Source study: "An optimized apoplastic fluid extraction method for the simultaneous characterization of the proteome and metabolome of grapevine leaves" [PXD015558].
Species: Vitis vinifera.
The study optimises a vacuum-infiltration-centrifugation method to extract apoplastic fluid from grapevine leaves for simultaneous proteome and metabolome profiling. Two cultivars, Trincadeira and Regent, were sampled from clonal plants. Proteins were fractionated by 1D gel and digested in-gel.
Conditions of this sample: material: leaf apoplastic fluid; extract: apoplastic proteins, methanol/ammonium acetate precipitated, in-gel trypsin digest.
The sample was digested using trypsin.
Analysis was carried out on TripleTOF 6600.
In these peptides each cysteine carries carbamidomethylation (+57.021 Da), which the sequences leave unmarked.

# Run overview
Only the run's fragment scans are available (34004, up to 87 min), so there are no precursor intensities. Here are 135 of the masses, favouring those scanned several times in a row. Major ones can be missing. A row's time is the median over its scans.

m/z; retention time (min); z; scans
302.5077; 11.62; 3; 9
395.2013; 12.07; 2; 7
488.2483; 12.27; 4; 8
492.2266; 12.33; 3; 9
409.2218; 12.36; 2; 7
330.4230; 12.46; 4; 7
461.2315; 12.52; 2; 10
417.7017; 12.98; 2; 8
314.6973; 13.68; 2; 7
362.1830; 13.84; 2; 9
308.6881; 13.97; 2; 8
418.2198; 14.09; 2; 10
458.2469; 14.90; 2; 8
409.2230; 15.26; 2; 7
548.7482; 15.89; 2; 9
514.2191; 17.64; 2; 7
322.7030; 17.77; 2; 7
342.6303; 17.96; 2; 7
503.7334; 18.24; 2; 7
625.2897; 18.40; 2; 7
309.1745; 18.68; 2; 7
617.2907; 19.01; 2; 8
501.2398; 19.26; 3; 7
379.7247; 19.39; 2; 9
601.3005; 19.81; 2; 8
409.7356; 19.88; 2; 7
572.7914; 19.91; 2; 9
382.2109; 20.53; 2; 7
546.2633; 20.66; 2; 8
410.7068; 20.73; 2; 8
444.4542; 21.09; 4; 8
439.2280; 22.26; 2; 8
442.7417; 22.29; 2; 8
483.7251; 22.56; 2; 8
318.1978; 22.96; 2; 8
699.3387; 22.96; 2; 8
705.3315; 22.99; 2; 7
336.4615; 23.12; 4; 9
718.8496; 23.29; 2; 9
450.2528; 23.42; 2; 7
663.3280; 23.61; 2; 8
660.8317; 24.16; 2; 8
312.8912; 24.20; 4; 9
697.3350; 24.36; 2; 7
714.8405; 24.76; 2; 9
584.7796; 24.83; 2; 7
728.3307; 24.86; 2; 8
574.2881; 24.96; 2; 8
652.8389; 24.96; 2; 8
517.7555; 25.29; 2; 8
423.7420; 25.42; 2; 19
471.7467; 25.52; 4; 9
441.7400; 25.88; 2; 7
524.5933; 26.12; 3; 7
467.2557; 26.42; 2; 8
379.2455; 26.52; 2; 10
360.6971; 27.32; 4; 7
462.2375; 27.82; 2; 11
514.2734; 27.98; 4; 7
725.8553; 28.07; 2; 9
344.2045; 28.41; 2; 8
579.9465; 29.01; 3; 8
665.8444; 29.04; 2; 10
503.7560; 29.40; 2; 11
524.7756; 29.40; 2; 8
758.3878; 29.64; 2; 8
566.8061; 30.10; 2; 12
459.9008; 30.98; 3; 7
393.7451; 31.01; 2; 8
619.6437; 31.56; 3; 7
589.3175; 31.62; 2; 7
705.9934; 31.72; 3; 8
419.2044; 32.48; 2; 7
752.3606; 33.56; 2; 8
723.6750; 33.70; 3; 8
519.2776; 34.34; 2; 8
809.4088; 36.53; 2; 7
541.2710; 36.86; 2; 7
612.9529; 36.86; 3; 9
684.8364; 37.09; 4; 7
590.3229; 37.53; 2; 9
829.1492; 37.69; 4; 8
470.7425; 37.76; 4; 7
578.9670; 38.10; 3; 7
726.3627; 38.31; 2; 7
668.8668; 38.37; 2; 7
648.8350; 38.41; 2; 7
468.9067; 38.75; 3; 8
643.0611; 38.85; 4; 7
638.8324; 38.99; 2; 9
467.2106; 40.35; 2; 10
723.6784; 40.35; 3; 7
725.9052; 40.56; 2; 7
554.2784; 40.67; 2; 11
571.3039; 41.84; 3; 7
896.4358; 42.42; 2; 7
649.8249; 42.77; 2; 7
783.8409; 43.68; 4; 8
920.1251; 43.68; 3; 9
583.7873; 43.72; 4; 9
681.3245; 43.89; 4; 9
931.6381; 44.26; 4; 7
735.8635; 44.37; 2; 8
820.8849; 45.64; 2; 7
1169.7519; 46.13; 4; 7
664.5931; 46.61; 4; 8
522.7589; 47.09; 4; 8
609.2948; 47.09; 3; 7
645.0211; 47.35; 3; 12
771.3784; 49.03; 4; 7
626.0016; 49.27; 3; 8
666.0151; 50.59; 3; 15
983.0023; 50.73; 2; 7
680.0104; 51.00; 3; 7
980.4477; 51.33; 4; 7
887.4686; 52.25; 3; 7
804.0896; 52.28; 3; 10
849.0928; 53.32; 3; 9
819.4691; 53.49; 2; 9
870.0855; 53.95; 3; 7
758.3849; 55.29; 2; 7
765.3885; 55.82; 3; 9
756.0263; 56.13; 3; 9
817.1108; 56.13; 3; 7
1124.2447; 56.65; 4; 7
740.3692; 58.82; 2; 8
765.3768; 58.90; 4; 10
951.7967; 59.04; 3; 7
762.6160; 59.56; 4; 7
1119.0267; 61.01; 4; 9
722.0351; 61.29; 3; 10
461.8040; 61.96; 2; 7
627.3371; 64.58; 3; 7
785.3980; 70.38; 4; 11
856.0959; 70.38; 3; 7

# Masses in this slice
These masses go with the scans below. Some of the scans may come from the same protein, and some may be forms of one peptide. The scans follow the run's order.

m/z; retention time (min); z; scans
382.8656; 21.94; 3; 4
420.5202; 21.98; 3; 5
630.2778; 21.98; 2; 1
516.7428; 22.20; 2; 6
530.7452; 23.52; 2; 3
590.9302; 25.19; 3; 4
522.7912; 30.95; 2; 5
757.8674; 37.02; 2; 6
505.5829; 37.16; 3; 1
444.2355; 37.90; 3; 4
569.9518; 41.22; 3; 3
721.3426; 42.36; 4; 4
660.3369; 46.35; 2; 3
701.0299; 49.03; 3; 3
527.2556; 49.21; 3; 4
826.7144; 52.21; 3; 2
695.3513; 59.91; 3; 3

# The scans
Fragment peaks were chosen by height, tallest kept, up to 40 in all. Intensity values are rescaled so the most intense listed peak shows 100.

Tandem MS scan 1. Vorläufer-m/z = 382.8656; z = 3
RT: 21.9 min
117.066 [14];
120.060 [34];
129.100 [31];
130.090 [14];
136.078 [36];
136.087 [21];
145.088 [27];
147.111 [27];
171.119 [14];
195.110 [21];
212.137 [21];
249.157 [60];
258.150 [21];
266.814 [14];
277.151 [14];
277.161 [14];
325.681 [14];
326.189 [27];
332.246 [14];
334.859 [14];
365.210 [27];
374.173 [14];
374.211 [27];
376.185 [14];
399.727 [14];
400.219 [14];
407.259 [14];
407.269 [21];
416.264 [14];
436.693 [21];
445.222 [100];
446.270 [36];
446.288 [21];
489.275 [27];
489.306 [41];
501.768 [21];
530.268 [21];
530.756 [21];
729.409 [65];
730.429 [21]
Best hit: SGLCPWNGKK
Reliability: 99%
Next best: nothing close
Peak assignments:
117.066 [14] "a2";
120.060 [34] "n/a";
129.100 [31] "y1-H2O";
130.090 [14] "y1-NH3";
136.078 [36] "n/a";
136.087 [21] "n/a";
145.088 [27] "n/a";
147.111 [27] "y1";
171.119 [14] "n/a";
195.110 [21] "n/a";
212.137 [21] "n/a";
249.157 [60] "n/a";
258.150 [21] "b3";
266.814 [14] "n/a";
277.151 [14] "n/a";
277.161 [14] "n/a";
325.681 [14] "n/a";
326.189 [27] "n/a";
332.246 [14] "n/a";
334.859 [14] "n/a";
365.210 [27] "y6 2+";
374.173 [14] "n/a";
374.211 [27] "n/a";
376.185 [14] "n/a";
399.727 [14] "n/a";
400.219 [14] "n/a";
407.259 [14] "n/a";
407.269 [21] "n/a";
416.264 [14] "n/a";
436.693 [21] "y7-NH3 2+";
445.222 [100] "y7 2+";
446.270 [36] "y4";
446.288 [21] "n/a";
489.275 [27] "n/a";
489.306 [41] "n/a";
501.768 [21] "y8 2+";
530.268 [21] "y9 2+";
530.756 [21] "n/a";
729.409 [65] "y6";
730.429 [21] "n/a"

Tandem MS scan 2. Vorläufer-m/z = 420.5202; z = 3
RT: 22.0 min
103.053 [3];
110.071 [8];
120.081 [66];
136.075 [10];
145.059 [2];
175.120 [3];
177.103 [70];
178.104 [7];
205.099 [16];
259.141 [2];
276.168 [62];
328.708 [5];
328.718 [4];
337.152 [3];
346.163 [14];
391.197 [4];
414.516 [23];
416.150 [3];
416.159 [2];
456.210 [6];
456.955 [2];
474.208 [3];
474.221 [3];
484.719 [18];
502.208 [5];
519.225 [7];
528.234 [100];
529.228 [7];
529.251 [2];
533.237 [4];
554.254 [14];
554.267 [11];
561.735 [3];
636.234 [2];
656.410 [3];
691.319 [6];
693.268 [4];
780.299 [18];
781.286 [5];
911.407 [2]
Best hit: GFSGGYHYDTR
Reliability: 99%
Next best: nothing close
Peak assignments:
103.053 [3] "n/a";
110.071 [8] "imm(H)";
120.081 [66] "imm(F)";
136.075 [10] "imm(Y)";
145.059 [2] "int. SG";
175.120 [3] "y1";
177.103 [70] "a2";
178.104 [7] "a2 isotope";
205.099 [16] "b2";
259.141 [2] "y2-NH3";
276.168 [62] "y2";
328.708 [5] "n/a";
328.718 [4] "n/a";
337.152 [3] "n/a";
346.163 [14] "y5 2+";
391.197 [4] "y3";
414.516 [23] "parent-H2O 3+";
416.150 [3] "n/a";
416.159 [2] "int. HYD";
456.210 [6] "y7 2+";
456.955 [2] "n/a";
474.208 [3] "n/a";
474.221 [3] "n/a";
484.719 [18] "y8 2+";
502.208 [5] "n/a";
519.225 [7] "y9-H2O 2+";
528.234 [100] "y9 2+";
529.228 [7] "n/a";
529.251 [2] "n/a";
533.237 [4] "n/a";
554.254 [14] "y4";
554.267 [11] "n/a";
561.735 [3] "n/a";
636.234 [2] "n/a";
656.410 [3] "n/a";
691.319 [6] "y5";
693.268 [4] "n/a";
780.299 [18] "n/a";
781.286 [5] "n/a";
911.407 [2] "y7"

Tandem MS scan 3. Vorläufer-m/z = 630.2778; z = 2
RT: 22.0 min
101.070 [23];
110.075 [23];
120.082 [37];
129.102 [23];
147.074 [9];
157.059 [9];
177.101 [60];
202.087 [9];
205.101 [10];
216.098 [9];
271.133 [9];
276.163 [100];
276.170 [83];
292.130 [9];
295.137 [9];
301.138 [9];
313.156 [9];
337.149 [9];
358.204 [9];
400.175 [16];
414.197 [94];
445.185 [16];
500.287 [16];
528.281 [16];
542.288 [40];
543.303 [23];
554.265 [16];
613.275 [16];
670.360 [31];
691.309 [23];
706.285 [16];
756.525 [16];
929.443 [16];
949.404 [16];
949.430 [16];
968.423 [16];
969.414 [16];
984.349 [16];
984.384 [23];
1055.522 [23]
The same neutral mass as scan 2, at another charge and at about the same time. The peaks in common include scan 2's b2, y2, y4 and y5.
Best hit: GFSGGYHYDTR
Reliability: 99%
Next best: nothing close
Peak assignments:
101.070 [23] "n/a";
110.075 [23] "n/a";
120.082 [37] "imm(F)";
129.102 [23] "n/a";
147.074 [9] "n/a";
157.059 [9] "n/a";
177.101 [60] "a2";
202.087 [9] "int. SGG";
205.101 [10] "b2";
216.098 [9] "n/a";
271.133 [9] "n/a";
276.163 [100] "n/a";
276.170 [83] "y2";
292.130 [9] "b3";
295.137 [9] "n/a";
301.138 [9] "n/a";
313.156 [9] "n/a";
337.149 [9] "y5-H2O 2+";
358.204 [9] "n/a";
400.175 [16] "n/a";
414.197 [94] "n/a";
445.185 [16] "n/a";
500.287 [16] "n/a";
528.281 [16] "n/a";
542.288 [40] "n/a";
543.303 [23] "n/a";
554.265 [16] "y4";
613.275 [16] "n/a";
670.360 [31] "n/a";
691.309 [23] "y5";
706.285 [16] "b7";
756.525 [16] "n/a";
929.443 [16] "n/a";
949.404 [16] "n/a";
949.430 [16] "n/a";
968.423 [16] "y8";
969.414 [16] "y8 isotope";
984.349 [16] "n/a";
984.384 [23] "b9";
1055.522 [23] "n/a"

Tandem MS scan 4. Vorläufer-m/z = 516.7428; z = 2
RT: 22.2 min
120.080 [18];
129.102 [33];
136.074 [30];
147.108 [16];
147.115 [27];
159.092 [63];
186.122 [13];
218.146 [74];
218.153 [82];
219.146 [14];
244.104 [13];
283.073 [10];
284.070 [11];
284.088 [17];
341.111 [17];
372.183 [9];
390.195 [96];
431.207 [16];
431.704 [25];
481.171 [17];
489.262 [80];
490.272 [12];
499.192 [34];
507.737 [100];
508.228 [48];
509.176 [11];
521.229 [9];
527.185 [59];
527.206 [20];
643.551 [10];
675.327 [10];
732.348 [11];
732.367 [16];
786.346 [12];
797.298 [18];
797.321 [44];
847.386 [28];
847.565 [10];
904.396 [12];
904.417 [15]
Best hit: QGDGWVGDAK
Reliability: 99%
Next best: nothing close
Peak assignments:
120.080 [18] "n/a";
129.102 [33] "y1-H2O";
136.074 [30] "n/a";
147.108 [16] "n/a";
147.115 [27] "y1";
159.092 [63] "imm(W)";
186.122 [13] "n/a";
218.146 [74] "n/a";
218.153 [82] "y2";
219.146 [14] "n/a";
244.104 [13] "int. GW";
283.073 [10] "n/a";
284.070 [11] "n/a";
284.088 [17] "b3-NH3";
341.111 [17] "b4-NH3";
372.183 [9] "y4-H2O";
390.195 [96] "y4";
431.207 [16] "n/a";
431.704 [25] "n/a";
481.171 [17] "n/a";
489.262 [80] "y5";
490.272 [12] "y5 isotope";
499.192 [34] "n/a";
507.737 [100] "parent-H2O 2+";
508.228 [48] "parent-NH3 2+";
509.176 [11] "n/a";
521.229 [9] "n/a";
527.185 [59] "b5-NH3";
527.206 [20] "n/a";
643.551 [10] "n/a";
675.327 [10] "y6";
732.348 [11] "n/a";
732.367 [16] "y7";
786.346 [12] "n/a";
797.298 [18] "n/a";
797.321 [44] "b8-H2O";
847.386 [28] "y8";
847.565 [10] "n/a";
904.396 [12] "n/a";
904.417 [15] "y9"

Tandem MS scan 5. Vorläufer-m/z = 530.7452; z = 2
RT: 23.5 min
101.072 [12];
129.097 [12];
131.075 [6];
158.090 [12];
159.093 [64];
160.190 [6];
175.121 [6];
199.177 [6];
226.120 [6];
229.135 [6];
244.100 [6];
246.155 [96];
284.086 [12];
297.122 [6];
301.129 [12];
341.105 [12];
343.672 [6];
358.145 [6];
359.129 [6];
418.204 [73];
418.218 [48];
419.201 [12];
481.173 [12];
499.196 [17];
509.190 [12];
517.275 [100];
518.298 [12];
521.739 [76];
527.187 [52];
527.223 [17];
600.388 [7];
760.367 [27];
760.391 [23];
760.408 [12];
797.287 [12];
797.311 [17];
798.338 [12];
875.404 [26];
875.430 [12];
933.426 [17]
Best hit: QGDGWVGDAR
Reliability: 99%
Next best: nothing close
Peak assignments:
101.072 [12] "a1";
129.097 [12] "n/a";
131.075 [6] "n/a";
158.090 [12] "a2";
159.093 [64] "imm(W)";
160.190 [6] "n/a";
175.121 [6] "y1";
199.177 [6] "n/a";
226.120 [6] "n/a";
229.135 [6] "y2-NH3";
244.100 [6] "n/a";
246.155 [96] "y2";
284.086 [12] "b3-NH3";
297.122 [6] "n/a";
301.129 [12] "n/a";
341.105 [12] "b4-NH3";
343.672 [6] "y6-NH3 2+";
358.145 [6] "b4";
359.129 [6] "n/a";
418.204 [73] "y4";
418.218 [48] "n/a";
419.201 [12] "y4 isotope";
481.173 [12] "n/a";
499.196 [17] "n/a";
509.190 [12] "n/a";
517.275 [100] "y5";
518.298 [12] "n/a";
521.739 [76] "parent-H2O 2+";
527.187 [52] "b5-NH3";
527.223 [17] "n/a";
600.388 [7] "n/a";
760.367 [27] "y7";
760.391 [23] "n/a";
760.408 [12] "n/a";
797.287 [12] "n/a";
797.311 [17] "b8-H2O";
798.338 [12] "n/a";
875.404 [26] "y8";
875.430 [12] "n/a";
933.426 [17] "n/a"

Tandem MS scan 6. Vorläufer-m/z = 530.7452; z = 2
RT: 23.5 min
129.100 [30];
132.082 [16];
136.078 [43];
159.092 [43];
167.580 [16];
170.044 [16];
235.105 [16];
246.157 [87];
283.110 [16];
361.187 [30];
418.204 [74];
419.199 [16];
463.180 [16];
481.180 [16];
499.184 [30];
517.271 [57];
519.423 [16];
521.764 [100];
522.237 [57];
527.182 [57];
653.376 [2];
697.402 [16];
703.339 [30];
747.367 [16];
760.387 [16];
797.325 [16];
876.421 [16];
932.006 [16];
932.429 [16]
The same precursor as scan 5 and at about the same time. Recurring here: scan 5's y2, y4 and y5.
Best hit: QGDGWVGDAR
Reliability: 99%
Next best: nothing close
Peak assignments:
129.100 [30] "n/a";
132.082 [16] "n/a";
136.078 [43] "n/a";
159.092 [43] "imm(W)";
167.580 [16] "n/a";
170.044 [16] "n/a";
235.105 [16] "n/a";
246.157 [87] "y2";
283.110 [16] "b3-H2O";
361.187 [30] "y3";
418.204 [74] "y4";
419.199 [16] "n/a";
463.180 [16] "n/a";
481.180 [16] "n/a";
499.184 [30] "n/a";
517.271 [57] "y5";
519.423 [16] "n/a";
521.764 [100] "n/a";
522.237 [57] "parent-NH3 2+";
527.182 [57] "b5-NH3";
653.376 [2] "n/a";
697.402 [16] "n/a";
703.339 [30] "y6";
747.367 [16] "n/a";
760.387 [16] "y7";
797.325 [16] "b8-H2O";
876.421 [16] "n/a";
932.006 [16] "n/a";
932.429 [16] "y9"

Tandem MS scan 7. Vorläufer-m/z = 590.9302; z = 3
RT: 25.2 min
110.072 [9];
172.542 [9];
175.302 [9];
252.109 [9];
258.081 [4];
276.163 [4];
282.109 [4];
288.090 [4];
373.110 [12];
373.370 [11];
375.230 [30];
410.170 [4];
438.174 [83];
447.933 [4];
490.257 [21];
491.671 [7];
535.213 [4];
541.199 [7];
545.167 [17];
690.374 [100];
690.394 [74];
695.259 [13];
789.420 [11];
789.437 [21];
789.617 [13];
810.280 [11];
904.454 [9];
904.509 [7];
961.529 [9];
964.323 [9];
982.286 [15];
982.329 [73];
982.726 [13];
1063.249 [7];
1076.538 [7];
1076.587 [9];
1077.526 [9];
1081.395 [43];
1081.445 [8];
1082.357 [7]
Best hit: HNGEPCDGDVVTDVTR
Reliability: 99%
Next best: nothing close
Peak assignments:
110.072 [9] "imm(H)";
172.542 [9] "n/a";
175.302 [9] "n/a";
252.109 [9] "b2";
258.081 [4] "n/a";
276.163 [4] "y2";
282.109 [4] "n/a";
288.090 [4] "n/a";
373.110 [12] "int. PCD";
373.370 [11] "n/a";
375.230 [30] "y3";
410.170 [4] "a4";
438.174 [83] "b4";
447.933 [4] "n/a";
490.257 [21] "y4";
491.671 [7] "b9 2+";
535.213 [4] "b5";
541.199 [7] "b10 2+";
545.167 [17] "int. PCDGD";
690.374 [100] "y6";
690.394 [74] "n/a";
695.259 [13] "b6";
789.420 [11] "n/a";
789.437 [21] "y7";
789.617 [13] "n/a";
810.280 [11] "b7";
904.454 [9] "y8";
904.509 [7] "n/a";
961.529 [9] "y9";
964.323 [9] "b9-H2O";
982.286 [15] "n/a";
982.329 [73] "b9";
982.726 [13] "n/a";
1063.249 [7] "n/a";
1076.538 [7] "y10";
1076.587 [9] "n/a";
1077.526 [9] "y10 isotope";
1081.395 [43] "b10";
1081.445 [8] "n/a";
1082.357 [7] "n/a"

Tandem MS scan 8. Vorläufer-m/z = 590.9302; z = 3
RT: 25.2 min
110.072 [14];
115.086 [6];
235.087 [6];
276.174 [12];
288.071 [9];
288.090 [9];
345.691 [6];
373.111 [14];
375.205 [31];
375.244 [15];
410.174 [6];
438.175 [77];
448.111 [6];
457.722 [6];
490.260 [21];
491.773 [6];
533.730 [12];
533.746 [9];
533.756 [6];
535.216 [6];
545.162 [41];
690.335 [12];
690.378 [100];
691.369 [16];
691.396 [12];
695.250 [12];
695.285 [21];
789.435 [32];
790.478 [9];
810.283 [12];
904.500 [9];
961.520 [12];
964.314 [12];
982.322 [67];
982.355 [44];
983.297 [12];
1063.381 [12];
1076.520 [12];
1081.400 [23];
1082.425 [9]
The same precursor as scan 7 and at about the same time. Recurring here: scan 7's b7, b9, b10, y4, y6, y7, y9 and y10.
Best hit: HNGEPCDGDVVTDVTR
Reliability: 99%
Next best: nothing close
Peak assignments:
110.072 [14] "imm(H)";
115.086 [6] "n/a";
235.087 [6] "b2-NH3";
276.174 [12] "y2";
288.071 [9] "n/a";
288.090 [9] "n/a";
345.691 [6] "y6 2+";
373.111 [14] "n/a";
375.205 [31] "n/a";
375.244 [15] "y3";
410.174 [6] "a4";
438.175 [77] "b4";
448.111 [6] "int. CDGD";
457.722 [6] "n/a";
490.260 [21] "y4";
491.773 [6] "n/a";
533.730 [12] "n/a";
533.746 [9] "n/a";
533.756 [6] "n/a";
535.216 [6] "b5";
545.162 [41] "int. PCDGD";
690.335 [12] "n/a";
690.378 [100] "y6";
691.369 [16] "n/a";
691.396 [12] "n/a";
695.250 [12] "b6";
695.285 [21] "n/a";
789.435 [32] "y7";
790.478 [9] "n/a";
810.283 [12] "b7";
904.500 [9] "y8";
961.520 [12] "y9";
964.314 [12] "b9-H2O";
982.322 [67] "b9";
982.355 [44] "n/a";
983.297 [12] "n/a";
1063.381 [12] "b10-H2O";
1076.520 [12] "y10";
1081.400 [23] "b10";
1082.425 [9] "n/a"

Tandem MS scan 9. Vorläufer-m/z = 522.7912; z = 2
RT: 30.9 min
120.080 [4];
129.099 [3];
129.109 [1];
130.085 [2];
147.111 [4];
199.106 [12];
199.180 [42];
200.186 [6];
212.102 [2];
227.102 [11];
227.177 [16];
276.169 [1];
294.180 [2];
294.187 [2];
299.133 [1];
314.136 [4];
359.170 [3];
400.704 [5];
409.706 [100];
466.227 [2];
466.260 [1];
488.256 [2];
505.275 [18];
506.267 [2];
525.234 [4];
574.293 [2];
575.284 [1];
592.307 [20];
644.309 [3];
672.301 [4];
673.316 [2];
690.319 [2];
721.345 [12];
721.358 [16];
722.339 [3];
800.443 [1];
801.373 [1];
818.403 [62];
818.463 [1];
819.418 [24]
Best hit: ILPESPNFK
Reliability: 99%
Next best: nothing close
Peak assignments:
120.080 [4] "imm(F)";
129.099 [3] "y1-H2O";
129.109 [1] "n/a";
130.085 [2] "y1-NH3";
147.111 [4] "y1";
199.106 [12] "int. PE-CO";
199.180 [42] "a2";
200.186 [6] "a2 isotope";
212.102 [2] "int. PN";
227.102 [11] "int. PE";
227.177 [16] "b2";
276.169 [1] "y2-H2O";
294.180 [2] "y2";
294.187 [2] "n/a";
299.133 [1] "int. SPN";
314.136 [4] "int. PES";
359.170 [3] "int. PNF";
400.704 [5] "y7-H2O 2+";
409.706 [100] "y7 2+";
466.227 [2] "n/a";
466.260 [1] "n/a";
488.256 [2] "y4-NH3";
505.275 [18] "y4";
506.267 [2] "n/a";
525.234 [4] "int. PESPN";
574.293 [2] "y5-H2O";
575.284 [1] "y5-NH3";
592.307 [20] "y5";
644.309 [3] "n/a";
672.301 [4] "int. PESPNF";
673.316 [2] "int. PESPNF isotope";
690.319 [2] "n/a";
721.345 [12] "n/a";
721.358 [16] "y6";
722.339 [3] "n/a";
800.443 [1] "n/a";
801.373 [1] "y7-NH3";
818.403 [62] "y7";
818.463 [1] "n/a";
819.418 [24] "y7 isotope"

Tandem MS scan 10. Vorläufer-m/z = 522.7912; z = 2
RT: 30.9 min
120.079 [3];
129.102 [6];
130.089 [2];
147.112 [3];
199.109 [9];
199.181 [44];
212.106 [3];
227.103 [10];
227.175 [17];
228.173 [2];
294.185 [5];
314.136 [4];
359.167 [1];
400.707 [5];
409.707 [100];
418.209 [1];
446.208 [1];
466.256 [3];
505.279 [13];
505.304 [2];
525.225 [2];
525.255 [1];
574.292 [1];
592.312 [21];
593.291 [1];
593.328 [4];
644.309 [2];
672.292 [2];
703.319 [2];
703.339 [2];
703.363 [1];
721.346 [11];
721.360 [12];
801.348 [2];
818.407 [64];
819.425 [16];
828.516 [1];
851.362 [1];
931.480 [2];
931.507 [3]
The same precursor as scan 9 and at about the same time. The peaks in common include that scan's b2, y1, y2, y4, y5, y6, y7 and y7 2+.
Best hit: ILPESPNFK
Reliability: 99%
Next best: nothing close
Peak assignments:
120.079 [3] "imm(F)";
129.102 [6] "y1-H2O";
130.089 [2] "y1-NH3";
147.112 [3] "y1";
199.109 [9] "int. PE-CO";
199.181 [44] "a2";
212.106 [3] "int. PN";
227.103 [10] "int. PE";
227.175 [17] "b2";
228.173 [2] "n/a";
294.185 [5] "y2";
314.136 [4] "int. PES";
359.167 [1] "int. PNF";
400.707 [5] "y7-H2O 2+";
409.707 [100] "y7 2+";
418.209 [1] "n/a";
446.208 [1] "int. SPNF";
466.256 [3] "y8 2+";
505.279 [13] "y4";
505.304 [2] "n/a";
525.225 [2] "int. PESPN";
525.255 [1] "n/a";
574.292 [1] "y5-H2O";
592.312 [21] "y5";
593.291 [1] "n/a";
593.328 [4] "n/a";
644.309 [2] "n/a";
672.292 [2] "int. PESPNF";
703.319 [2] "n/a";
703.339 [2] "y6-H2O";
703.363 [1] "n/a";
721.346 [11] "y6";
721.360 [12] "n/a";
801.348 [2] "y7-NH3";
818.407 [64] "y7";
819.425 [16] "n/a";
828.516 [1] "n/a";
851.362 [1] "n/a";
931.480 [2] "y8";
931.507 [3] "n/a"

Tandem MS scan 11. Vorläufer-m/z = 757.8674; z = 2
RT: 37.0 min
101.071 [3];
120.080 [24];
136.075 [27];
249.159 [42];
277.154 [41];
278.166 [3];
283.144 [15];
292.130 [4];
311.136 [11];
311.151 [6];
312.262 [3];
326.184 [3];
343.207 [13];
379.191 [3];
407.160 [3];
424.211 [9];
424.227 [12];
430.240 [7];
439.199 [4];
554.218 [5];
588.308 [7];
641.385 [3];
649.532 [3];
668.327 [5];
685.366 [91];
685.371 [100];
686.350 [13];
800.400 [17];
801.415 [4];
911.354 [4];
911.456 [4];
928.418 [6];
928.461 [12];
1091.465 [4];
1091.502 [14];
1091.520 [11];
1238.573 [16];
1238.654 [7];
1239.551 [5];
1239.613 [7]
Best hit: LYFYQDPGTSPAR
Reliability: 99%
Next best: nothing close
Peak assignments:
101.071 [3] "imm(Q)";
120.080 [24] "imm(F)";
136.075 [27] "imm(Y)";
249.159 [42] "a2";
277.154 [41] "b2";
278.166 [3] "n/a";
283.144 [15] "int. YF-CO";
292.130 [4] "int. YQ";
311.136 [11] "int. YF";
311.151 [6] "n/a";
312.262 [3] "n/a";
326.184 [3] "y3-NH3";
343.207 [13] "y3";
379.191 [3] "n/a";
407.160 [3] "int. YQD";
424.211 [9] "n/a";
424.227 [12] "b3";
430.240 [7] "y4";
439.199 [4] "int. FYQ";
554.218 [5] "int. FYQD";
588.308 [7] "y6";
641.385 [3] "n/a";
649.532 [3] "n/a";
668.327 [5] "y7-NH3";
685.366 [91] "y7";
685.371 [100] "n/a";
686.350 [13] "n/a";
800.400 [17] "y8";
801.415 [4] "y8 isotope";
911.354 [4] "n/a";
911.456 [4] "y9-NH3";
928.418 [6] "n/a";
928.461 [12] "y9";
1091.465 [4] "n/a";
1091.502 [14] "n/a";
1091.520 [11] "y10";
1238.573 [16] "y11";
1238.654 [7] "n/a";
1239.551 [5] "n/a";
1239.613 [7] "n/a"

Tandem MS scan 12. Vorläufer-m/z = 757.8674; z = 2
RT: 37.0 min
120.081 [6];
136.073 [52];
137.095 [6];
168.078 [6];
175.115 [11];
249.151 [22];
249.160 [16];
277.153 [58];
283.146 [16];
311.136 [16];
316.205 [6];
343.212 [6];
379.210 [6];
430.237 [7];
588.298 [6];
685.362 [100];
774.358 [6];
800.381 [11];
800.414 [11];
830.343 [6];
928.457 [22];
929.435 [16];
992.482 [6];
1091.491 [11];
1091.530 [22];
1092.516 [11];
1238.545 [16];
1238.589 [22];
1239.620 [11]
Same precursor as scan 11 and at about the same time. Shared peaks include scan 11's b2, y3, y4, y6, y7, y9, y10 and y11.
Best hit: LYFYQDPGTSPAR
Reliability: 99%
Next best: nothing close
Peak assignments:
120.081 [6] "imm(F)";
136.073 [52] "imm(Y)";
137.095 [6] "n/a";
168.078 [6] "n/a";
175.115 [11] "y1";
249.151 [22] "n/a";
249.160 [16] "a2";
277.153 [58] "b2";
283.146 [16] "int. YF-CO";
311.136 [16] "int. YF";
316.205 [6] "n/a";
343.212 [6] "y3";
379.210 [6] "n/a";
430.237 [7] "y4";
588.298 [6] "y6";
685.362 [100] "y7";
774.358 [6] "n/a";
800.381 [11] "y8";
800.414 [11] "n/a";
830.343 [6] "b6";
928.457 [22] "y9";
929.435 [16] "n/a";
992.482 [6] "n/a";
1091.491 [11] "n/a";
1091.530 [22] "y10";
1092.516 [11] "y10 isotope";
1238.545 [16] "n/a";
1238.589 [22] "y11";
1239.620 [11] "n/a"

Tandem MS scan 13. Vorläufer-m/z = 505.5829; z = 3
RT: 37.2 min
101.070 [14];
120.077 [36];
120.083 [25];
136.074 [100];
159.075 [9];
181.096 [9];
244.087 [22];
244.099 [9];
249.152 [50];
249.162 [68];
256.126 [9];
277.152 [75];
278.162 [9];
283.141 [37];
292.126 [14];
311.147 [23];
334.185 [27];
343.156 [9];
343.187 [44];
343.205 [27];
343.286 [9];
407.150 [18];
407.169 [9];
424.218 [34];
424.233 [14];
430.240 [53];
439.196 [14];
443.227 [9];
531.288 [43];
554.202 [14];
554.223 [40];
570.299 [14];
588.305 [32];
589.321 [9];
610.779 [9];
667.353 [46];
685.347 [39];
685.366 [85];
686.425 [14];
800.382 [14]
Same neutral mass as scan 11, at another charge and at about the same time. The peaks in common include scan 11's b2, b3, y3, y4, y6, y7 and y8.
Best hit: LYFYQDPGTSPAR
Reliability: 99%
Next best: nothing close
Peak assignments:
101.070 [14] "imm(Q)";
120.077 [36] "n/a";
120.083 [25] "imm(F)";
136.074 [100] "imm(Y)";
159.075 [9] "int. GT";
181.096 [9] "n/a";
244.087 [22] "int. QD";
244.099 [9] "n/a";
249.152 [50] "n/a";
249.162 [68] "a2";
256.126 [9] "int. PGT";
277.152 [75] "b2";
278.162 [9] "n/a";
283.141 [37] "n/a";
292.126 [14] "int. YQ";
311.147 [23] "n/a";
334.185 [27] "y7-H2O 2+";
343.156 [9] "int. PGTS";
343.187 [44] "y7 2+";
343.205 [27] "y3";
343.286 [9] "n/a";
407.150 [18] "int. YQD";
407.169 [9] "n/a";
424.218 [34] "b3";
424.233 [14] "n/a";
430.240 [53] "y4";
439.196 [14] "int. FYQ";
443.227 [9] "n/a";
531.288 [43] "y5";
554.202 [14] "n/a";
554.223 [40] "int. FYQD";
570.299 [14] "y6-H2O";
588.305 [32] "y6";
589.321 [9] "n/a";
610.779 [9] "y11-H2O 2+";
667.353 [46] "y7-H2O";
685.347 [39] "n/a";
685.366 [85] "y7";
686.425 [14] "n/a";
800.382 [14] "y8"

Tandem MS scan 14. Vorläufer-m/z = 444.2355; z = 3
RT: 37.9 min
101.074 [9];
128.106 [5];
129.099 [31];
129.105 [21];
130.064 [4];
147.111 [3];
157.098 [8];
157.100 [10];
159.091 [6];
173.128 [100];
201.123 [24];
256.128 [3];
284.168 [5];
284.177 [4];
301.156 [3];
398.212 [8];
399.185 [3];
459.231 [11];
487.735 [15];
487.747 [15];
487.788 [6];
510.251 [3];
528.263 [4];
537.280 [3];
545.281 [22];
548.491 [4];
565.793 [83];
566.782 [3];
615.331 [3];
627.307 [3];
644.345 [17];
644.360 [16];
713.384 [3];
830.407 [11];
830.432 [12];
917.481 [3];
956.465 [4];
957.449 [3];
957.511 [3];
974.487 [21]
Best hit: TVGVGSWVFNHK
Reliability: 99%
Next best: nothing close
Peak assignments:
101.074 [9] "n/a";
128.106 [5] "n/a";
129.099 [31] "n/a";
129.105 [21] "y1-H2O";
130.064 [4] "n/a";
147.111 [3] "y1";
157.098 [8] "int. VG";
157.100 [10] "n/a";
159.091 [6] "imm(W)";
173.128 [100] "a2";
201.123 [24] "b2";
256.128 [3] "n/a";
284.168 [5] "y2";
284.177 [4] "n/a";
301.156 [3] "int. GVGS";
398.212 [8] "y3";
399.185 [3] "n/a";
459.231 [11] "y7 2+";
487.735 [15] "n/a";
487.747 [15] "y8 2+";
487.788 [6] "n/a";
510.251 [3] "n/a";
528.263 [4] "y4-NH3";
537.280 [3] "y9 2+";
545.281 [22] "y4";
548.491 [4] "n/a";
565.793 [83] "y10 2+";
566.782 [3] "n/a";
615.331 [3] "y11 2+";
627.307 [3] "y5-NH3";
644.345 [17] "y5";
644.360 [16] "n/a";
713.384 [3] "n/a";
830.407 [11] "n/a";
830.432 [12] "y6";
917.481 [3] "y7";
956.465 [4] "y8-H2O";
957.449 [3] "y8-NH3";
957.511 [3] "n/a";
974.487 [21] "y8"

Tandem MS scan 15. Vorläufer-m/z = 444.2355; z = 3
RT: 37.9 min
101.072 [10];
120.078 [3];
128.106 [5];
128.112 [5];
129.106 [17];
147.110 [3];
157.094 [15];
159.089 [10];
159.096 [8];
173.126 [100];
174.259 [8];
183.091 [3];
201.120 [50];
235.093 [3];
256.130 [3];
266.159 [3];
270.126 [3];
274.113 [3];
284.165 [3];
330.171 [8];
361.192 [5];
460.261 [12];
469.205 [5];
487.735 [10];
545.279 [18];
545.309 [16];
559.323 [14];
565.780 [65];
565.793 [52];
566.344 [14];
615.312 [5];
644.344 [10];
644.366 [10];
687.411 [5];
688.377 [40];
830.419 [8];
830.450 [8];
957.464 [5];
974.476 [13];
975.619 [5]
Same precursor as scan 14 and at about the same time. Recurring here: that scan's y1, y2, y4, y5, y6, y8, y8 2+ and y10 2+.
Best hit: TVGVGSWVFNHK
Reliability: 99%
Next best: nothing close
Peak assignments:
101.072 [10] "n/a";
120.078 [3] "imm(F)";
128.106 [5] "n/a";
128.112 [5] "n/a";
129.106 [17] "n/a";
147.110 [3] "y1";
157.094 [15] "int. VG";
159.089 [10] "imm(W)";
159.096 [8] "n/a";
173.126 [100] "a2";
174.259 [8] "n/a";
183.091 [3] "n/a";
201.120 [50] "b2";
235.093 [3] "n/a";
256.130 [3] "n/a";
266.159 [3] "y2-H2O";
270.126 [3] "n/a";
274.113 [3] "int. SW";
284.165 [3] "y2";
330.171 [8] "n/a";
361.192 [5] "n/a";
460.261 [12] "n/a";
469.205 [5] "n/a";
487.735 [10] "y8 2+";
545.279 [18] "y4";
545.309 [16] "n/a";
559.323 [14] "n/a";
565.780 [65] "n/a";
565.793 [52] "y10 2+";
566.344 [14] "n/a";
615.312 [5] "y11 2+";
644.344 [10] "y5";
644.366 [10] "n/a";
687.411 [5] "n/a";
688.377 [40] "n/a";
830.419 [8] "y6";
830.450 [8] "n/a";
957.464 [5] "y8-NH3";
974.476 [13] "y8";
975.619 [5] "n/a"

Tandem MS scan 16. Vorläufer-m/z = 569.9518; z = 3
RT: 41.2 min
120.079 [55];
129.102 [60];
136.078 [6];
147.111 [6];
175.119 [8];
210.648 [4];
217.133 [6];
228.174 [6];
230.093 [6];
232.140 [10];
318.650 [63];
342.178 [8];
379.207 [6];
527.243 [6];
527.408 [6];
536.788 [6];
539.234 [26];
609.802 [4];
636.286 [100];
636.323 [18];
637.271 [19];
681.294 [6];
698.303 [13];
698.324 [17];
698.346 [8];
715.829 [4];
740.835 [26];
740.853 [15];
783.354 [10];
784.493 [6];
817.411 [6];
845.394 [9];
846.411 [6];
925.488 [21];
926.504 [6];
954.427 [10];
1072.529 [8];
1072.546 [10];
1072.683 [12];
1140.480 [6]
Best hit: KVPPFGQGNFPCFGR
Reliability: 99%
Next best: nothing close
Peak assignments:
120.079 [55] "imm(F)";
129.102 [60] "n/a";
136.078 [6] "n/a";
147.111 [6] "n/a";
175.119 [8] "y1";
210.648 [4] "n/a";
217.133 [6] "n/a";
228.174 [6] "b2";
230.093 [6] "n/a";
232.140 [10] "y2";
318.650 [63] "y5 2+";
342.178 [8] "int. PPF";
379.207 [6] "y3";
527.243 [6] "n/a";
527.408 [6] "n/a";
536.788 [6] "b10 2+";
539.234 [26] "y4";
609.802 [4] "n/a";
636.286 [100] "y5";
636.323 [18] "n/a";
637.271 [19] "n/a";
681.294 [6] "n/a";
698.303 [13] "n/a";
698.324 [17] "n/a";
698.346 [8] "n/a";
715.829 [4] "n/a";
740.835 [26] "y13 2+";
740.853 [15] "n/a";
783.354 [10] "y6";
784.493 [6] "n/a";
817.411 [6] "n/a";
845.394 [9] "n/a";
846.411 [6] "n/a";
925.488 [21] "b9";
926.504 [6] "b9 isotope";
954.427 [10] "y8";
1072.529 [8] "n/a";
1072.546 [10] "b10";
1072.683 [12] "n/a";
1140.480 [6] "n/a"

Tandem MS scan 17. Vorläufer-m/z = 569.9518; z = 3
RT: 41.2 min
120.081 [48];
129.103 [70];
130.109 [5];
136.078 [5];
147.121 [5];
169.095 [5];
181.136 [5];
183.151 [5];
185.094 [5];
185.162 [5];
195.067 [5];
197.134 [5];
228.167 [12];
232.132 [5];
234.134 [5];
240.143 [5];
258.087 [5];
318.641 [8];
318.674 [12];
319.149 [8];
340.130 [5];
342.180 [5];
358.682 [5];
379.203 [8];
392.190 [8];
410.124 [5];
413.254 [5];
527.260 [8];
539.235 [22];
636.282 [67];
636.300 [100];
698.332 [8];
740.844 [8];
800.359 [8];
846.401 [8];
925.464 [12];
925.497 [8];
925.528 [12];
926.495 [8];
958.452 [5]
The same precursor as scan 16 and at about the same time. Shared peaks include that scan's b2, b9, y2, y3, y4, y5, y5 2+ and y13 2+.
Best hit: KVPPFGQGNFPCFGR
Reliability: 90%
Next best: nothing close
Peak assignments:
120.081 [48] "imm(F)";
129.103 [70] "n/a";
130.109 [5] "n/a";
136.078 [5] "n/a";
147.121 [5] "n/a";
169.095 [5] "n/a";
181.136 [5] "n/a";
183.151 [5] "n/a";
185.094 [5] "n/a";
185.162 [5] "n/a";
195.067 [5] "n/a";
197.134 [5] "n/a";
228.167 [12] "b2";
232.132 [5] "y2";
234.134 [5] "n/a";
240.143 [5] "n/a";
258.087 [5] "int. PC";
318.641 [8] "y5 2+";
318.674 [12] "n/a";
319.149 [8] "n/a";
340.130 [5] "n/a";
342.180 [5] "int. PPF";
358.682 [5] "n/a";
379.203 [8] "y3";
392.190 [8] "y6 2+";
410.124 [5] "n/a";
413.254 [5] "n/a";
527.260 [8] "int. PPFGQ";
539.235 [22] "y4";
636.282 [67] "n/a";
636.300 [100] "y5";
698.332 [8] "n/a";
740.844 [8] "y13 2+";
800.359 [8] "n/a";
846.401 [8] "n/a";
925.464 [12] "n/a";
925.497 [8] "b9";
925.528 [12] "n/a";
926.495 [8] "b9 isotope";
958.452 [5] "n/a"

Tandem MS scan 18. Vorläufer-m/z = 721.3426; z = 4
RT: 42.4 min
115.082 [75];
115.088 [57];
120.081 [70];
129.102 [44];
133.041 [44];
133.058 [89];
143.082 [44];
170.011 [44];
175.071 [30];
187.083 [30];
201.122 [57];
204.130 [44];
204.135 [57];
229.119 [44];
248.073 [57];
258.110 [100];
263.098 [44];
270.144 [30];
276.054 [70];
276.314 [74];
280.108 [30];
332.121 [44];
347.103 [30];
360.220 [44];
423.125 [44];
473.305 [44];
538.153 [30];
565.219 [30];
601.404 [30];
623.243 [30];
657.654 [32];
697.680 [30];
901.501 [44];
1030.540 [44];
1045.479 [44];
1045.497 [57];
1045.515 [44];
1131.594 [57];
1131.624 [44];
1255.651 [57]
Best hit: AADCFDLSSSSLNHM[+15.9949]VTEADNKLGVGK
Reliability: 90%
Next best: nothing close
Peak assignments:
115.082 [75] "n/a";
115.088 [57] "a2";
120.081 [70] "imm(F)";
129.102 [44] "y1-H2O";
133.041 [44] "imm(C(cam))";
133.058 [89] "n/a";
143.082 [44] "b2";
170.011 [44] "n/a";
175.071 [30] "n/a";
187.083 [30] "n/a";
201.122 [57] "n/a";
204.130 [44] "n/a";
204.135 [57] "y2";
229.119 [44] "n/a";
248.073 [57] "n/a";
258.110 [100] "b3";
263.098 [44] "n/a";
270.144 [30] "n/a";
276.054 [70] "n/a";
276.314 [74] "n/a";
280.108 [30] "n/a";
332.121 [44] "n/a";
347.103 [30] "int. ADC";
360.220 [44] "y4";
423.125 [44] "n/a";
473.305 [44] "y5";
538.153 [30] "int. DCFD";
565.219 [30] "b5";
601.404 [30] "y6";
623.243 [30] "n/a";
657.654 [32] "n/a";
697.680 [30] "n/a";
901.501 [44] "y9";
1030.540 [44] "y10";
1045.479 [44] "n/a";
1045.497 [57] "n/a";
1045.515 [44] "y20 2+";
1131.594 [57] "y11";
1131.624 [44] "n/a";
1255.651 [57] "n/a"

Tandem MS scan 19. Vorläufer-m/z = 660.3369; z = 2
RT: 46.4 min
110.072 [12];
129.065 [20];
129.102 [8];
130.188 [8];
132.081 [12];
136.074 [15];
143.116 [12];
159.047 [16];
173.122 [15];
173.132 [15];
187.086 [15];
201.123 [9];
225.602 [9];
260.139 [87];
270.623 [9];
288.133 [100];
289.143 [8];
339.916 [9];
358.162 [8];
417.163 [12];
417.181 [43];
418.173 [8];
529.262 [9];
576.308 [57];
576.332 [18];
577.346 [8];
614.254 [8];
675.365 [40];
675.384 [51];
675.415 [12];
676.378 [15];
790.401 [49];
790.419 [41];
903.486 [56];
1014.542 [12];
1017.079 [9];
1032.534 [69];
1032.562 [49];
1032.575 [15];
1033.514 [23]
Best hit: TWELDVGGLSSR
Reliability: 90%
Next best: nothing close
Peak assignments:
110.072 [12] "n/a";
129.065 [20] "n/a";
129.102 [8] "n/a";
130.188 [8] "n/a";
132.081 [12] "n/a";
136.074 [15] "n/a";
143.116 [12] "n/a";
159.047 [16] "n/a";
173.122 [15] "n/a";
173.132 [15] "int. LS-CO";
187.086 [15] "n/a";
201.123 [9] "int. LS";
225.602 [9] "n/a";
260.139 [87] "a2";
270.623 [9] "n/a";
288.133 [100] "b2";
289.143 [8] "n/a";
339.916 [9] "n/a";
358.162 [8] "int. ELD";
417.163 [12] "n/a";
417.181 [43] "n/a";
418.173 [8] "n/a";
529.262 [9] "n/a";
576.308 [57] "y6";
576.332 [18] "n/a";
577.346 [8] "n/a";
614.254 [8] "n/a";
675.365 [40] "n/a";
675.384 [51] "n/a";
675.415 [12] "n/a";
676.378 [15] "n/a";
790.401 [49] "y8";
790.419 [41] "n/a";
903.486 [56] "y9";
1014.542 [12] "n/a";
1017.079 [9] "n/a";
1032.534 [69] "y10";
1032.562 [49] "n/a";
1032.575 [15] "n/a";
1033.514 [23] "n/a"

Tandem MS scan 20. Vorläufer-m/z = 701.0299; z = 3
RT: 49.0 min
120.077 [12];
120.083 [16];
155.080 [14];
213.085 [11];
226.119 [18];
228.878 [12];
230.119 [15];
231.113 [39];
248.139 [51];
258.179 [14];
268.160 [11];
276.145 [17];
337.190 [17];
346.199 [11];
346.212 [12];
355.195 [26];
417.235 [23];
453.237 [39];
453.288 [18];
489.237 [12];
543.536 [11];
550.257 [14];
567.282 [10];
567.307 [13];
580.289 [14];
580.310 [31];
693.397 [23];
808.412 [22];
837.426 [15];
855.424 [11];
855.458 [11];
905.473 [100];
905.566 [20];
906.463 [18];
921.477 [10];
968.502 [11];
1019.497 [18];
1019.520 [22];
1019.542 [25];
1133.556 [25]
Best hit: QFPGLSPGALNNPDLYAAQK
Reliability: 99%
Next best: nothing close
Peak assignments:
120.077 [12] "n/a";
120.083 [16] "imm(F)";
155.080 [14] "int. PG";
213.085 [11] "int. PD";
226.119 [18] "int. PGA";
228.878 [12] "n/a";
230.119 [15] "n/a";
231.113 [39] "n/a";
248.139 [51] "a2";
258.179 [14] "n/a";
268.160 [11] "int. PGL";
276.145 [17] "b2";
337.190 [17] "n/a";
346.199 [11] "n/a";
346.212 [12] "y3";
355.195 [26] "int. PGLS";
417.235 [23] "y4";
453.237 [39] "y8 2+";
453.288 [18] "n/a";
489.237 [12] "int. PDLY";
543.536 [11] "n/a";
550.257 [14] "n/a";
567.282 [10] "y10 2+";
567.307 [13] "n/a";
580.289 [14] "n/a";
580.310 [31] "y5";
693.397 [23] "y6";
808.412 [22] "y7";
837.426 [15] "b9-H2O";
855.424 [11] "b9";
855.458 [11] "n/a";
905.473 [100] "y8";
905.566 [20] "n/a";
906.463 [18] "y8 isotope";
921.477 [10] "n/a";
968.502 [11] "b10";
1019.497 [18] "n/a";
1019.520 [22] "y9";
1019.542 [25] "n/a";
1133.556 [25] "y10"

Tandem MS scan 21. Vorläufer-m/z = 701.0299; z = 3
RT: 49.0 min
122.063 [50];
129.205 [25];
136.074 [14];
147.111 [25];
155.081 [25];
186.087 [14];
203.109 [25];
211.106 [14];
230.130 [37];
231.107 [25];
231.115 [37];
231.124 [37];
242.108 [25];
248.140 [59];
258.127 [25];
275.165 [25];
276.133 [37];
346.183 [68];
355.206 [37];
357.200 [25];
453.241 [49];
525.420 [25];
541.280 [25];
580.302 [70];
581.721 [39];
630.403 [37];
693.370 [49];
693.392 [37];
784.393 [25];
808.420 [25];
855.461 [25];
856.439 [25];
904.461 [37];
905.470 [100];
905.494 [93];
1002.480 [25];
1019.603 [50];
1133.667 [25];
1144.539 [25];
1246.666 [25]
The same precursor as scan 20 and at about the same time. Recurring here: scan 20's y5, y6, y7, y8 and y8 2+.
Best hit: QFPGLSPGALNNPDLYAAQK
Reliability: 90%
Next best: nothing close
Peak assignments:
122.063 [50] "n/a";
129.205 [25] "n/a";
136.074 [14] "imm(Y)";
147.111 [25] "y1";
155.081 [25] "int. PG";
186.087 [14] "n/a";
203.109 [25] "n/a";
211.106 [14] "n/a";
230.130 [37] "n/a";
231.107 [25] "n/a";
231.115 [37] "n/a";
231.124 [37] "n/a";
242.108 [25] "n/a";
248.140 [59] "a2";
258.127 [25] "b2-H2O";
275.165 [25] "y2";
276.133 [37] "b2";
346.183 [68] "n/a";
355.206 [37] "n/a";
357.200 [25] "n/a";
453.241 [49] "y8 2+";
525.420 [25] "n/a";
541.280 [25] "n/a";
580.302 [70] "y5";
581.721 [39] "n/a";
630.403 [37] "n/a";
693.370 [49] "n/a";
693.392 [37] "y6";
784.393 [25] "b8";
808.420 [25] "y7";
855.461 [25] "b9";
856.439 [25] "y17-NH3 2+";
904.461 [37] "y18-H2O 2+";
905.470 [100] "y8";
905.494 [93] "n/a";
1002.480 [25] "y9-NH3";
1019.603 [50] "n/a";
1133.667 [25] "n/a";
1144.539 [25] "n/a";
1246.666 [25] "y11"

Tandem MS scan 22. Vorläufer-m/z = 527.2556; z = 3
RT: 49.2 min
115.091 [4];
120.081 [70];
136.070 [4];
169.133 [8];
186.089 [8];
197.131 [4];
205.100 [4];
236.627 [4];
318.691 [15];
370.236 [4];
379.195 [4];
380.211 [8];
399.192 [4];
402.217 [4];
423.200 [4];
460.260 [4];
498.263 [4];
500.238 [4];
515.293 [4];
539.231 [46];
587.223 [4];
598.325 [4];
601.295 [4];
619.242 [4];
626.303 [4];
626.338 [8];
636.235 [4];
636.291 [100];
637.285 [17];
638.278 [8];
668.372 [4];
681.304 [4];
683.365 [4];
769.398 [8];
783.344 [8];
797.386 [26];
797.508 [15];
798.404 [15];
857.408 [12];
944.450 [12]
Against scan 16, this peptide measures about 128.09 Da lighter. Recurring here: scan 16's y4, y5 and y6. Shifted by that mass: that scan's b9 to 797.386 (b8 here), b10 to 944.450 (b9 here).
Best hit: VPPFGQGNFPCFGR
Reliability: 99%
Next best: nothing close
Peak assignments:
115.091 [4] "n/a";
120.081 [70] "imm(F)";
136.070 [4] "n/a";
169.133 [8] "a2";
186.089 [8] "int. GQ";
197.131 [4] "b2";
205.100 [4] "n/a";
236.627 [4] "n/a";
318.691 [15] "n/a";
370.236 [4] "n/a";
379.195 [4] "y3";
380.211 [8] "n/a";
399.192 [4] "int. PPFG";
402.217 [4] "n/a";
423.200 [4] "n/a";
460.260 [4] "n/a";
498.263 [4] "b5";
500.238 [4] "n/a";
515.293 [4] "n/a";
539.231 [46] "y4";
587.223 [4] "n/a";
598.325 [4] "a6";
601.295 [4] "n/a";
619.242 [4] "y5-NH3";
626.303 [4] "n/a";
626.338 [8] "b6";
636.235 [4] "n/a";
636.291 [100] "y5";
637.285 [17] "y5 isotope";
638.278 [8] "y5 2nd isotope";
668.372 [4] "n/a";
681.304 [4] "n/a";
683.365 [4] "b7";
769.398 [8] "a8";
783.344 [8] "y6";
797.386 [26] "b8";
797.508 [15] "n/a";
798.404 [15] "n/a";
857.408 [12] "n/a";
944.450 [12] "b9"

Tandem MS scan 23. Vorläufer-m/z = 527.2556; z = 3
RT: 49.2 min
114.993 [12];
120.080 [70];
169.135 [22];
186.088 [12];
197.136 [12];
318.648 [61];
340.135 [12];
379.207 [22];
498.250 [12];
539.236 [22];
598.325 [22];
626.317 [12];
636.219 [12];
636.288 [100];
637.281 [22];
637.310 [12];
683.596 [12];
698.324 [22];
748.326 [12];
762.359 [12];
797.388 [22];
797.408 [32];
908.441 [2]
Same precursor as scan 22 and at about the same time. Shared peaks include that scan's b8, y4 and y5.
Best hit: VPPFGQGNFPCFGR
Reliability: 90%
Next best: nothing close
Peak assignments:
114.993 [12] "n/a";
120.080 [70] "imm(F)";
169.135 [22] "a2";
186.088 [12] "int. GQ";
197.136 [12] "n/a";
318.648 [61] "y5 2+";
340.135 [12] "n/a";
379.207 [22] "y3";
498.250 [12] "n/a";
539.236 [22] "y4";
598.325 [22] "n/a";
626.317 [12] "n/a";
636.219 [12] "n/a";
636.288 [100] "y5";
637.281 [22] "y5 isotope";
637.310 [12] "n/a";
683.596 [12] "n/a";
698.324 [22] "n/a";
748.326 [12] "n/a";
762.359 [12] "n/a";
797.388 [22] "b8";
797.408 [32] "n/a";
908.441 [2] "n/a"

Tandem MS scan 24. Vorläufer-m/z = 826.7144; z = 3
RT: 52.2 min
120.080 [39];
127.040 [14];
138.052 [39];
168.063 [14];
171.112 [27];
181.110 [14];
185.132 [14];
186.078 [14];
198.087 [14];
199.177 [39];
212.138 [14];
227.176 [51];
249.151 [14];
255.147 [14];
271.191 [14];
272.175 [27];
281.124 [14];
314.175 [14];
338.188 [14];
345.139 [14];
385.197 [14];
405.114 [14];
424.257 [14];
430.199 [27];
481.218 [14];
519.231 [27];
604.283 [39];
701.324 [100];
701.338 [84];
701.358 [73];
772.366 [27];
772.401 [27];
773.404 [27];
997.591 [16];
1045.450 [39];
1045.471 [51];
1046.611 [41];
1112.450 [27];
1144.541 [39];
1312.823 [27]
Best hit: VALEAWNFCNEVGSEAPGMGSPR
Reliability: 90%
Next best: nothing close
Peak assignments:
120.080 [39] "imm(F)";
127.040 [14] "n/a";
138.052 [39] "n/a";
168.063 [14] "n/a";
171.112 [27] "b2";
181.110 [14] "n/a";
185.132 [14] "n/a";
186.078 [14] "n/a";
198.087 [14] "n/a";
199.177 [39] "n/a";
212.138 [14] "n/a";
227.176 [51] "n/a";
249.151 [14] "n/a";
255.147 [14] "y2-NH3";
271.191 [14] "n/a";
272.175 [27] "y2";
281.124 [14] "n/a";
314.175 [14] "int. ALE";
338.188 [14] "n/a";
345.139 [14] "int. GSEA";
385.197 [14] "n/a";
405.114 [14] "n/a";
424.257 [14] "n/a";
430.199 [27] "n/a";
481.218 [14] "n/a";
519.231 [27] "int. AWNF";
604.283 [39] "y6";
701.324 [100] "n/a";
701.338 [84] "y7";
701.358 [73] "n/a";
772.366 [27] "y8";
772.401 [27] "n/a";
773.404 [27] "n/a";
997.591 [16] "n/a";
1045.450 [39] "n/a";
1045.471 [51] "y11";
1046.611 [41] "n/a";
1112.450 [27] "n/a";
1144.541 [39] "y12";
1312.823 [27] "n/a"

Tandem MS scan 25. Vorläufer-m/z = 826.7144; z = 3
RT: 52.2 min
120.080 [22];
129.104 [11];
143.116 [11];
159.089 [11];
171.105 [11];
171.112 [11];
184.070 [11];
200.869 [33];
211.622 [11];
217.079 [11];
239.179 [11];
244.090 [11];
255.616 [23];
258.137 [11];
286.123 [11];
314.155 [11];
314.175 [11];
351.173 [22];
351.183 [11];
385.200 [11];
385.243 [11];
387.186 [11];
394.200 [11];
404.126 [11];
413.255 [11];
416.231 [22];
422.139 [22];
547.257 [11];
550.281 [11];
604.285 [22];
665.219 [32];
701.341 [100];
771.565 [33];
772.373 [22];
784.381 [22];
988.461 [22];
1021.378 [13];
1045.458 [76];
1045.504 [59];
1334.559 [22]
Same precursor as scan 24 and at about the same time. Shared peaks include scan 24's b2, y6, y7, y8 and y11.
Best hit: VALEAWNFCNEVGSEAPGMGSPR
Reliability: 99%
Next best: nothing close
Peak assignments:
120.080 [22] "imm(F)";
129.104 [11] "n/a";
143.116 [11] "a2";
159.089 [11] "n/a";
171.105 [11] "y3-H2O 2+";
171.112 [11] "b2";
184.070 [11] "n/a";
200.869 [33] "n/a";
211.622 [11] "n/a";
217.079 [11] "int. SE";
239.179 [11] "n/a";
244.090 [11] "int. NE";
255.616 [23] "n/a";
258.137 [11] "n/a";
286.123 [11] "int. PGM";
314.155 [11] "n/a";
314.175 [11] "int. ALE";
351.173 [22] "y7 2+";
351.183 [11] "n/a";
385.200 [11] "int. ALEA";
385.243 [11] "a4";
387.186 [11] "n/a";
394.200 [11] "n/a";
404.126 [11] "int. CNE";
413.255 [11] "b4";
416.231 [22] "y4";
422.139 [22] "n/a";
547.257 [11] "y5";
550.281 [11] "n/a";
604.285 [22] "y6";
665.219 [32] "n/a";
701.341 [100] "y7";
771.565 [33] "n/a";
772.373 [22] "y8";
784.381 [22] "b7";
988.461 [22] "y10";
1021.378 [13] "n/a";
1045.458 [76] "y11";
1045.504 [59] "n/a";
1334.559 [22] "b11"

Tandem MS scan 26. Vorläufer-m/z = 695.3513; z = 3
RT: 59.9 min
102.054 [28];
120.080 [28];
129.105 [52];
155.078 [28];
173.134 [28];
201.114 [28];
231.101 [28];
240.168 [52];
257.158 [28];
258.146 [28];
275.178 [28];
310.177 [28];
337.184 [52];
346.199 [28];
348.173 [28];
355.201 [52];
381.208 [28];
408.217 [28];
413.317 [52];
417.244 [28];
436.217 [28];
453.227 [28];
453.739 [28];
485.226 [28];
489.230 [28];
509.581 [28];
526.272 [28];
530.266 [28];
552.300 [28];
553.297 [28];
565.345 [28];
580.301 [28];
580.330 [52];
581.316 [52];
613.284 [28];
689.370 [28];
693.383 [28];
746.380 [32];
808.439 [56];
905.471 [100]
Relative to scan 20, the neutral mass is about 17.04 Da lighter. The peaks in common include scan 20's y4, y5, y6, y8 and y8 2+.
Best hit: [-17.0265]-QFPGLSPGALNNPDLYAAQK
Reliability: 90%
Next best: nothing close
Peak assignments:
102.054 [28] "n/a";
120.080 [28] "imm(F)";
129.105 [52] "n/a";
155.078 [28] "n/a";
173.134 [28] "n/a";
201.114 [28] "n/a";
231.101 [28] "n/a";
240.168 [52] "n/a";
257.158 [28] "y2-H2O";
258.146 [28] "y2-NH3";
275.178 [28] "y2";
310.177 [28] "n/a";
337.184 [52] "n/a";
346.199 [28] "y3";
348.173 [28] "n/a";
355.201 [52] "n/a";
381.208 [28] "n/a";
408.217 [28] "n/a";
413.317 [52] "n/a";
417.244 [28] "y4";
436.217 [28] "n/a";
453.227 [28] "y8 2+";
453.739 [28] "n/a";
485.226 [28] "n/a";
489.230 [28] "int. PDLY";
509.581 [28] "n/a";
526.272 [28] "b5";
530.266 [28] "n/a";
552.300 [28] "n/a";
553.297 [28] "n/a";
565.345 [28] "n/a";
580.301 [28] "y5";
580.330 [52] "n/a";
581.316 [52] "n/a";
613.284 [28] "b6";
689.370 [28] "parent-H2O 3+";
693.383 [28] "y6";
746.380 [32] "n/a";
808.439 [56] "y7";
905.471 [100] "y8"

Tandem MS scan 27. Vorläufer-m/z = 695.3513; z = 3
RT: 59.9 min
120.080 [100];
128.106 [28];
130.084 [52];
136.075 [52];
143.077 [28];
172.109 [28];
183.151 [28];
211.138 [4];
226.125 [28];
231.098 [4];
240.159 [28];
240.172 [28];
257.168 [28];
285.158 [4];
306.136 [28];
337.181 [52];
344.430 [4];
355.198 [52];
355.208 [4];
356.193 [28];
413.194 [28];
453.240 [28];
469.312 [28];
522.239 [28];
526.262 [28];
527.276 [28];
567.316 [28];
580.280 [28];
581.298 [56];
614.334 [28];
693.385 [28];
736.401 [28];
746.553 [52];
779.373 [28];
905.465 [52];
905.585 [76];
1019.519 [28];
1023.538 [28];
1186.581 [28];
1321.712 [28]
The same precursor as scan 26 and at about the same time. Recurring here: that scan's b5, y6 and y8.
Best hit: [-17.0265]-QFPGLSPGALNNPDLYAAQK
Reliability: 90%
Next best: nothing close
Peak assignments:
120.080 [100] "imm(F)";
128.106 [28] "n/a";
130.084 [52] "y1-NH3";
136.075 [52] "imm(Y)";
143.077 [28] "n/a";
172.109 [28] "n/a";
183.151 [28] "n/a";
211.138 [4] "n/a";
226.125 [28] "n/a";
231.098 [4] "n/a";
240.159 [28] "n/a";
240.172 [28] "n/a";
257.168 [28] "n/a";
285.158 [4] "n/a";
306.136 [28] "n/a";
337.181 [52] "n/a";
344.430 [4] "n/a";
355.198 [52] "int. PGLS";
355.208 [4] "n/a";
356.193 [28] "int. GALN";
413.194 [28] "b4";
453.240 [28] "y8 2+";
469.312 [28] "n/a";
522.239 [28] "n/a";
526.262 [28] "b5";
527.276 [28] "n/a";
567.316 [28] "n/a";
580.280 [28] "n/a";
581.298 [56] "n/a";
614.334 [28] "n/a";
693.385 [28] "y6";
736.401 [28] "y14 2+";
746.553 [52] "n/a";
779.373 [28] "n/a";
905.465 [52] "y8";
905.585 [76] "n/a";
1019.519 [28] "y9";
1023.538 [28] "n/a";
1186.581 [28] "n/a";
1321.712 [28] "n/a"

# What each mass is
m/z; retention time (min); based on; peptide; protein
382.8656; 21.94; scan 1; SGLCPWNGKK; DUF7705 domain-containing protein (F6HZG4)
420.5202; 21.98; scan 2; GFSGGYHYDTR; DUF7705 domain-containing protein (F6HZG4)
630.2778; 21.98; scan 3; GFSGGYHYDTR; DUF7705 domain-containing protein (F6HZG4)
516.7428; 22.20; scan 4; QGDGWVGDAK; a variant or close relative of DUF7705 domain-containing protein (F6HZG4)
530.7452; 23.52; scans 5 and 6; QGDGWVGDAR; DUF7705 domain-containing protein (F6HZG4)
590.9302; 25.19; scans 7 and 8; HNGEPCDGDVVTDVTR; DUF7705 domain-containing protein (F6HZG4)
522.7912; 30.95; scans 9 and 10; ILPESPNFK; DUF7705 domain-containing protein (F6HZG4)
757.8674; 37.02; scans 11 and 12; LYFYQDPGTSPAR; DUF7705 domain-containing protein (F6HZG4)
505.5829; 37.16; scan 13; LYFYQDPGTSPAR; DUF7705 domain-containing protein (F6HZG4)
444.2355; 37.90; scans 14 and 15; TVGVGSWVFNHK; DUF7705 domain-containing protein (F6HZG4)
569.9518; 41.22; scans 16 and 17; KVPPFGQGNFPCFGR; DUF7705 domain-containing protein (F6HZG4)
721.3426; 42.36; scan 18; AADCFDLSSSSLNHM[+15.9949]VTEADNKLGVGK; DUF7705 domain-containing protein (F6HZG4)
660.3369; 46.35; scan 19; TWELDVGGLSSR; DUF7705 domain-containing protein (F6HZG4)
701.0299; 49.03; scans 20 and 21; QFPGLSPGALNNPDLYAAQK; DUF7705 domain-containing protein (F6HZG4)
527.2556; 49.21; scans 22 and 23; VPPFGQGNFPCFGR; DUF7705 domain-containing protein (F6HZG4)
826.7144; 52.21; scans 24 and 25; VALEAWNFCNEVGSEAPGMGSPR; DUF7705 domain-containing protein (F6HZG4)
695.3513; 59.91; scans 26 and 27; [-17.0265]-QFPGLSPGALNNPDLYAAQK; DUF7705 domain-containing protein (F6HZG4)

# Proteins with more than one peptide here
- Scans 1, 2, 3, 4, 5, 6, 7, 8, 9, 10, 11, 12, 13, 14, 15, 16, 17, 18, 19, 20, 21, 22, 23, 24, 25, 26 and 27: 14 peptides of DUF7705 domain-containing protein (VIT_07s0005g02710, F6HZG4) or of its close relatives.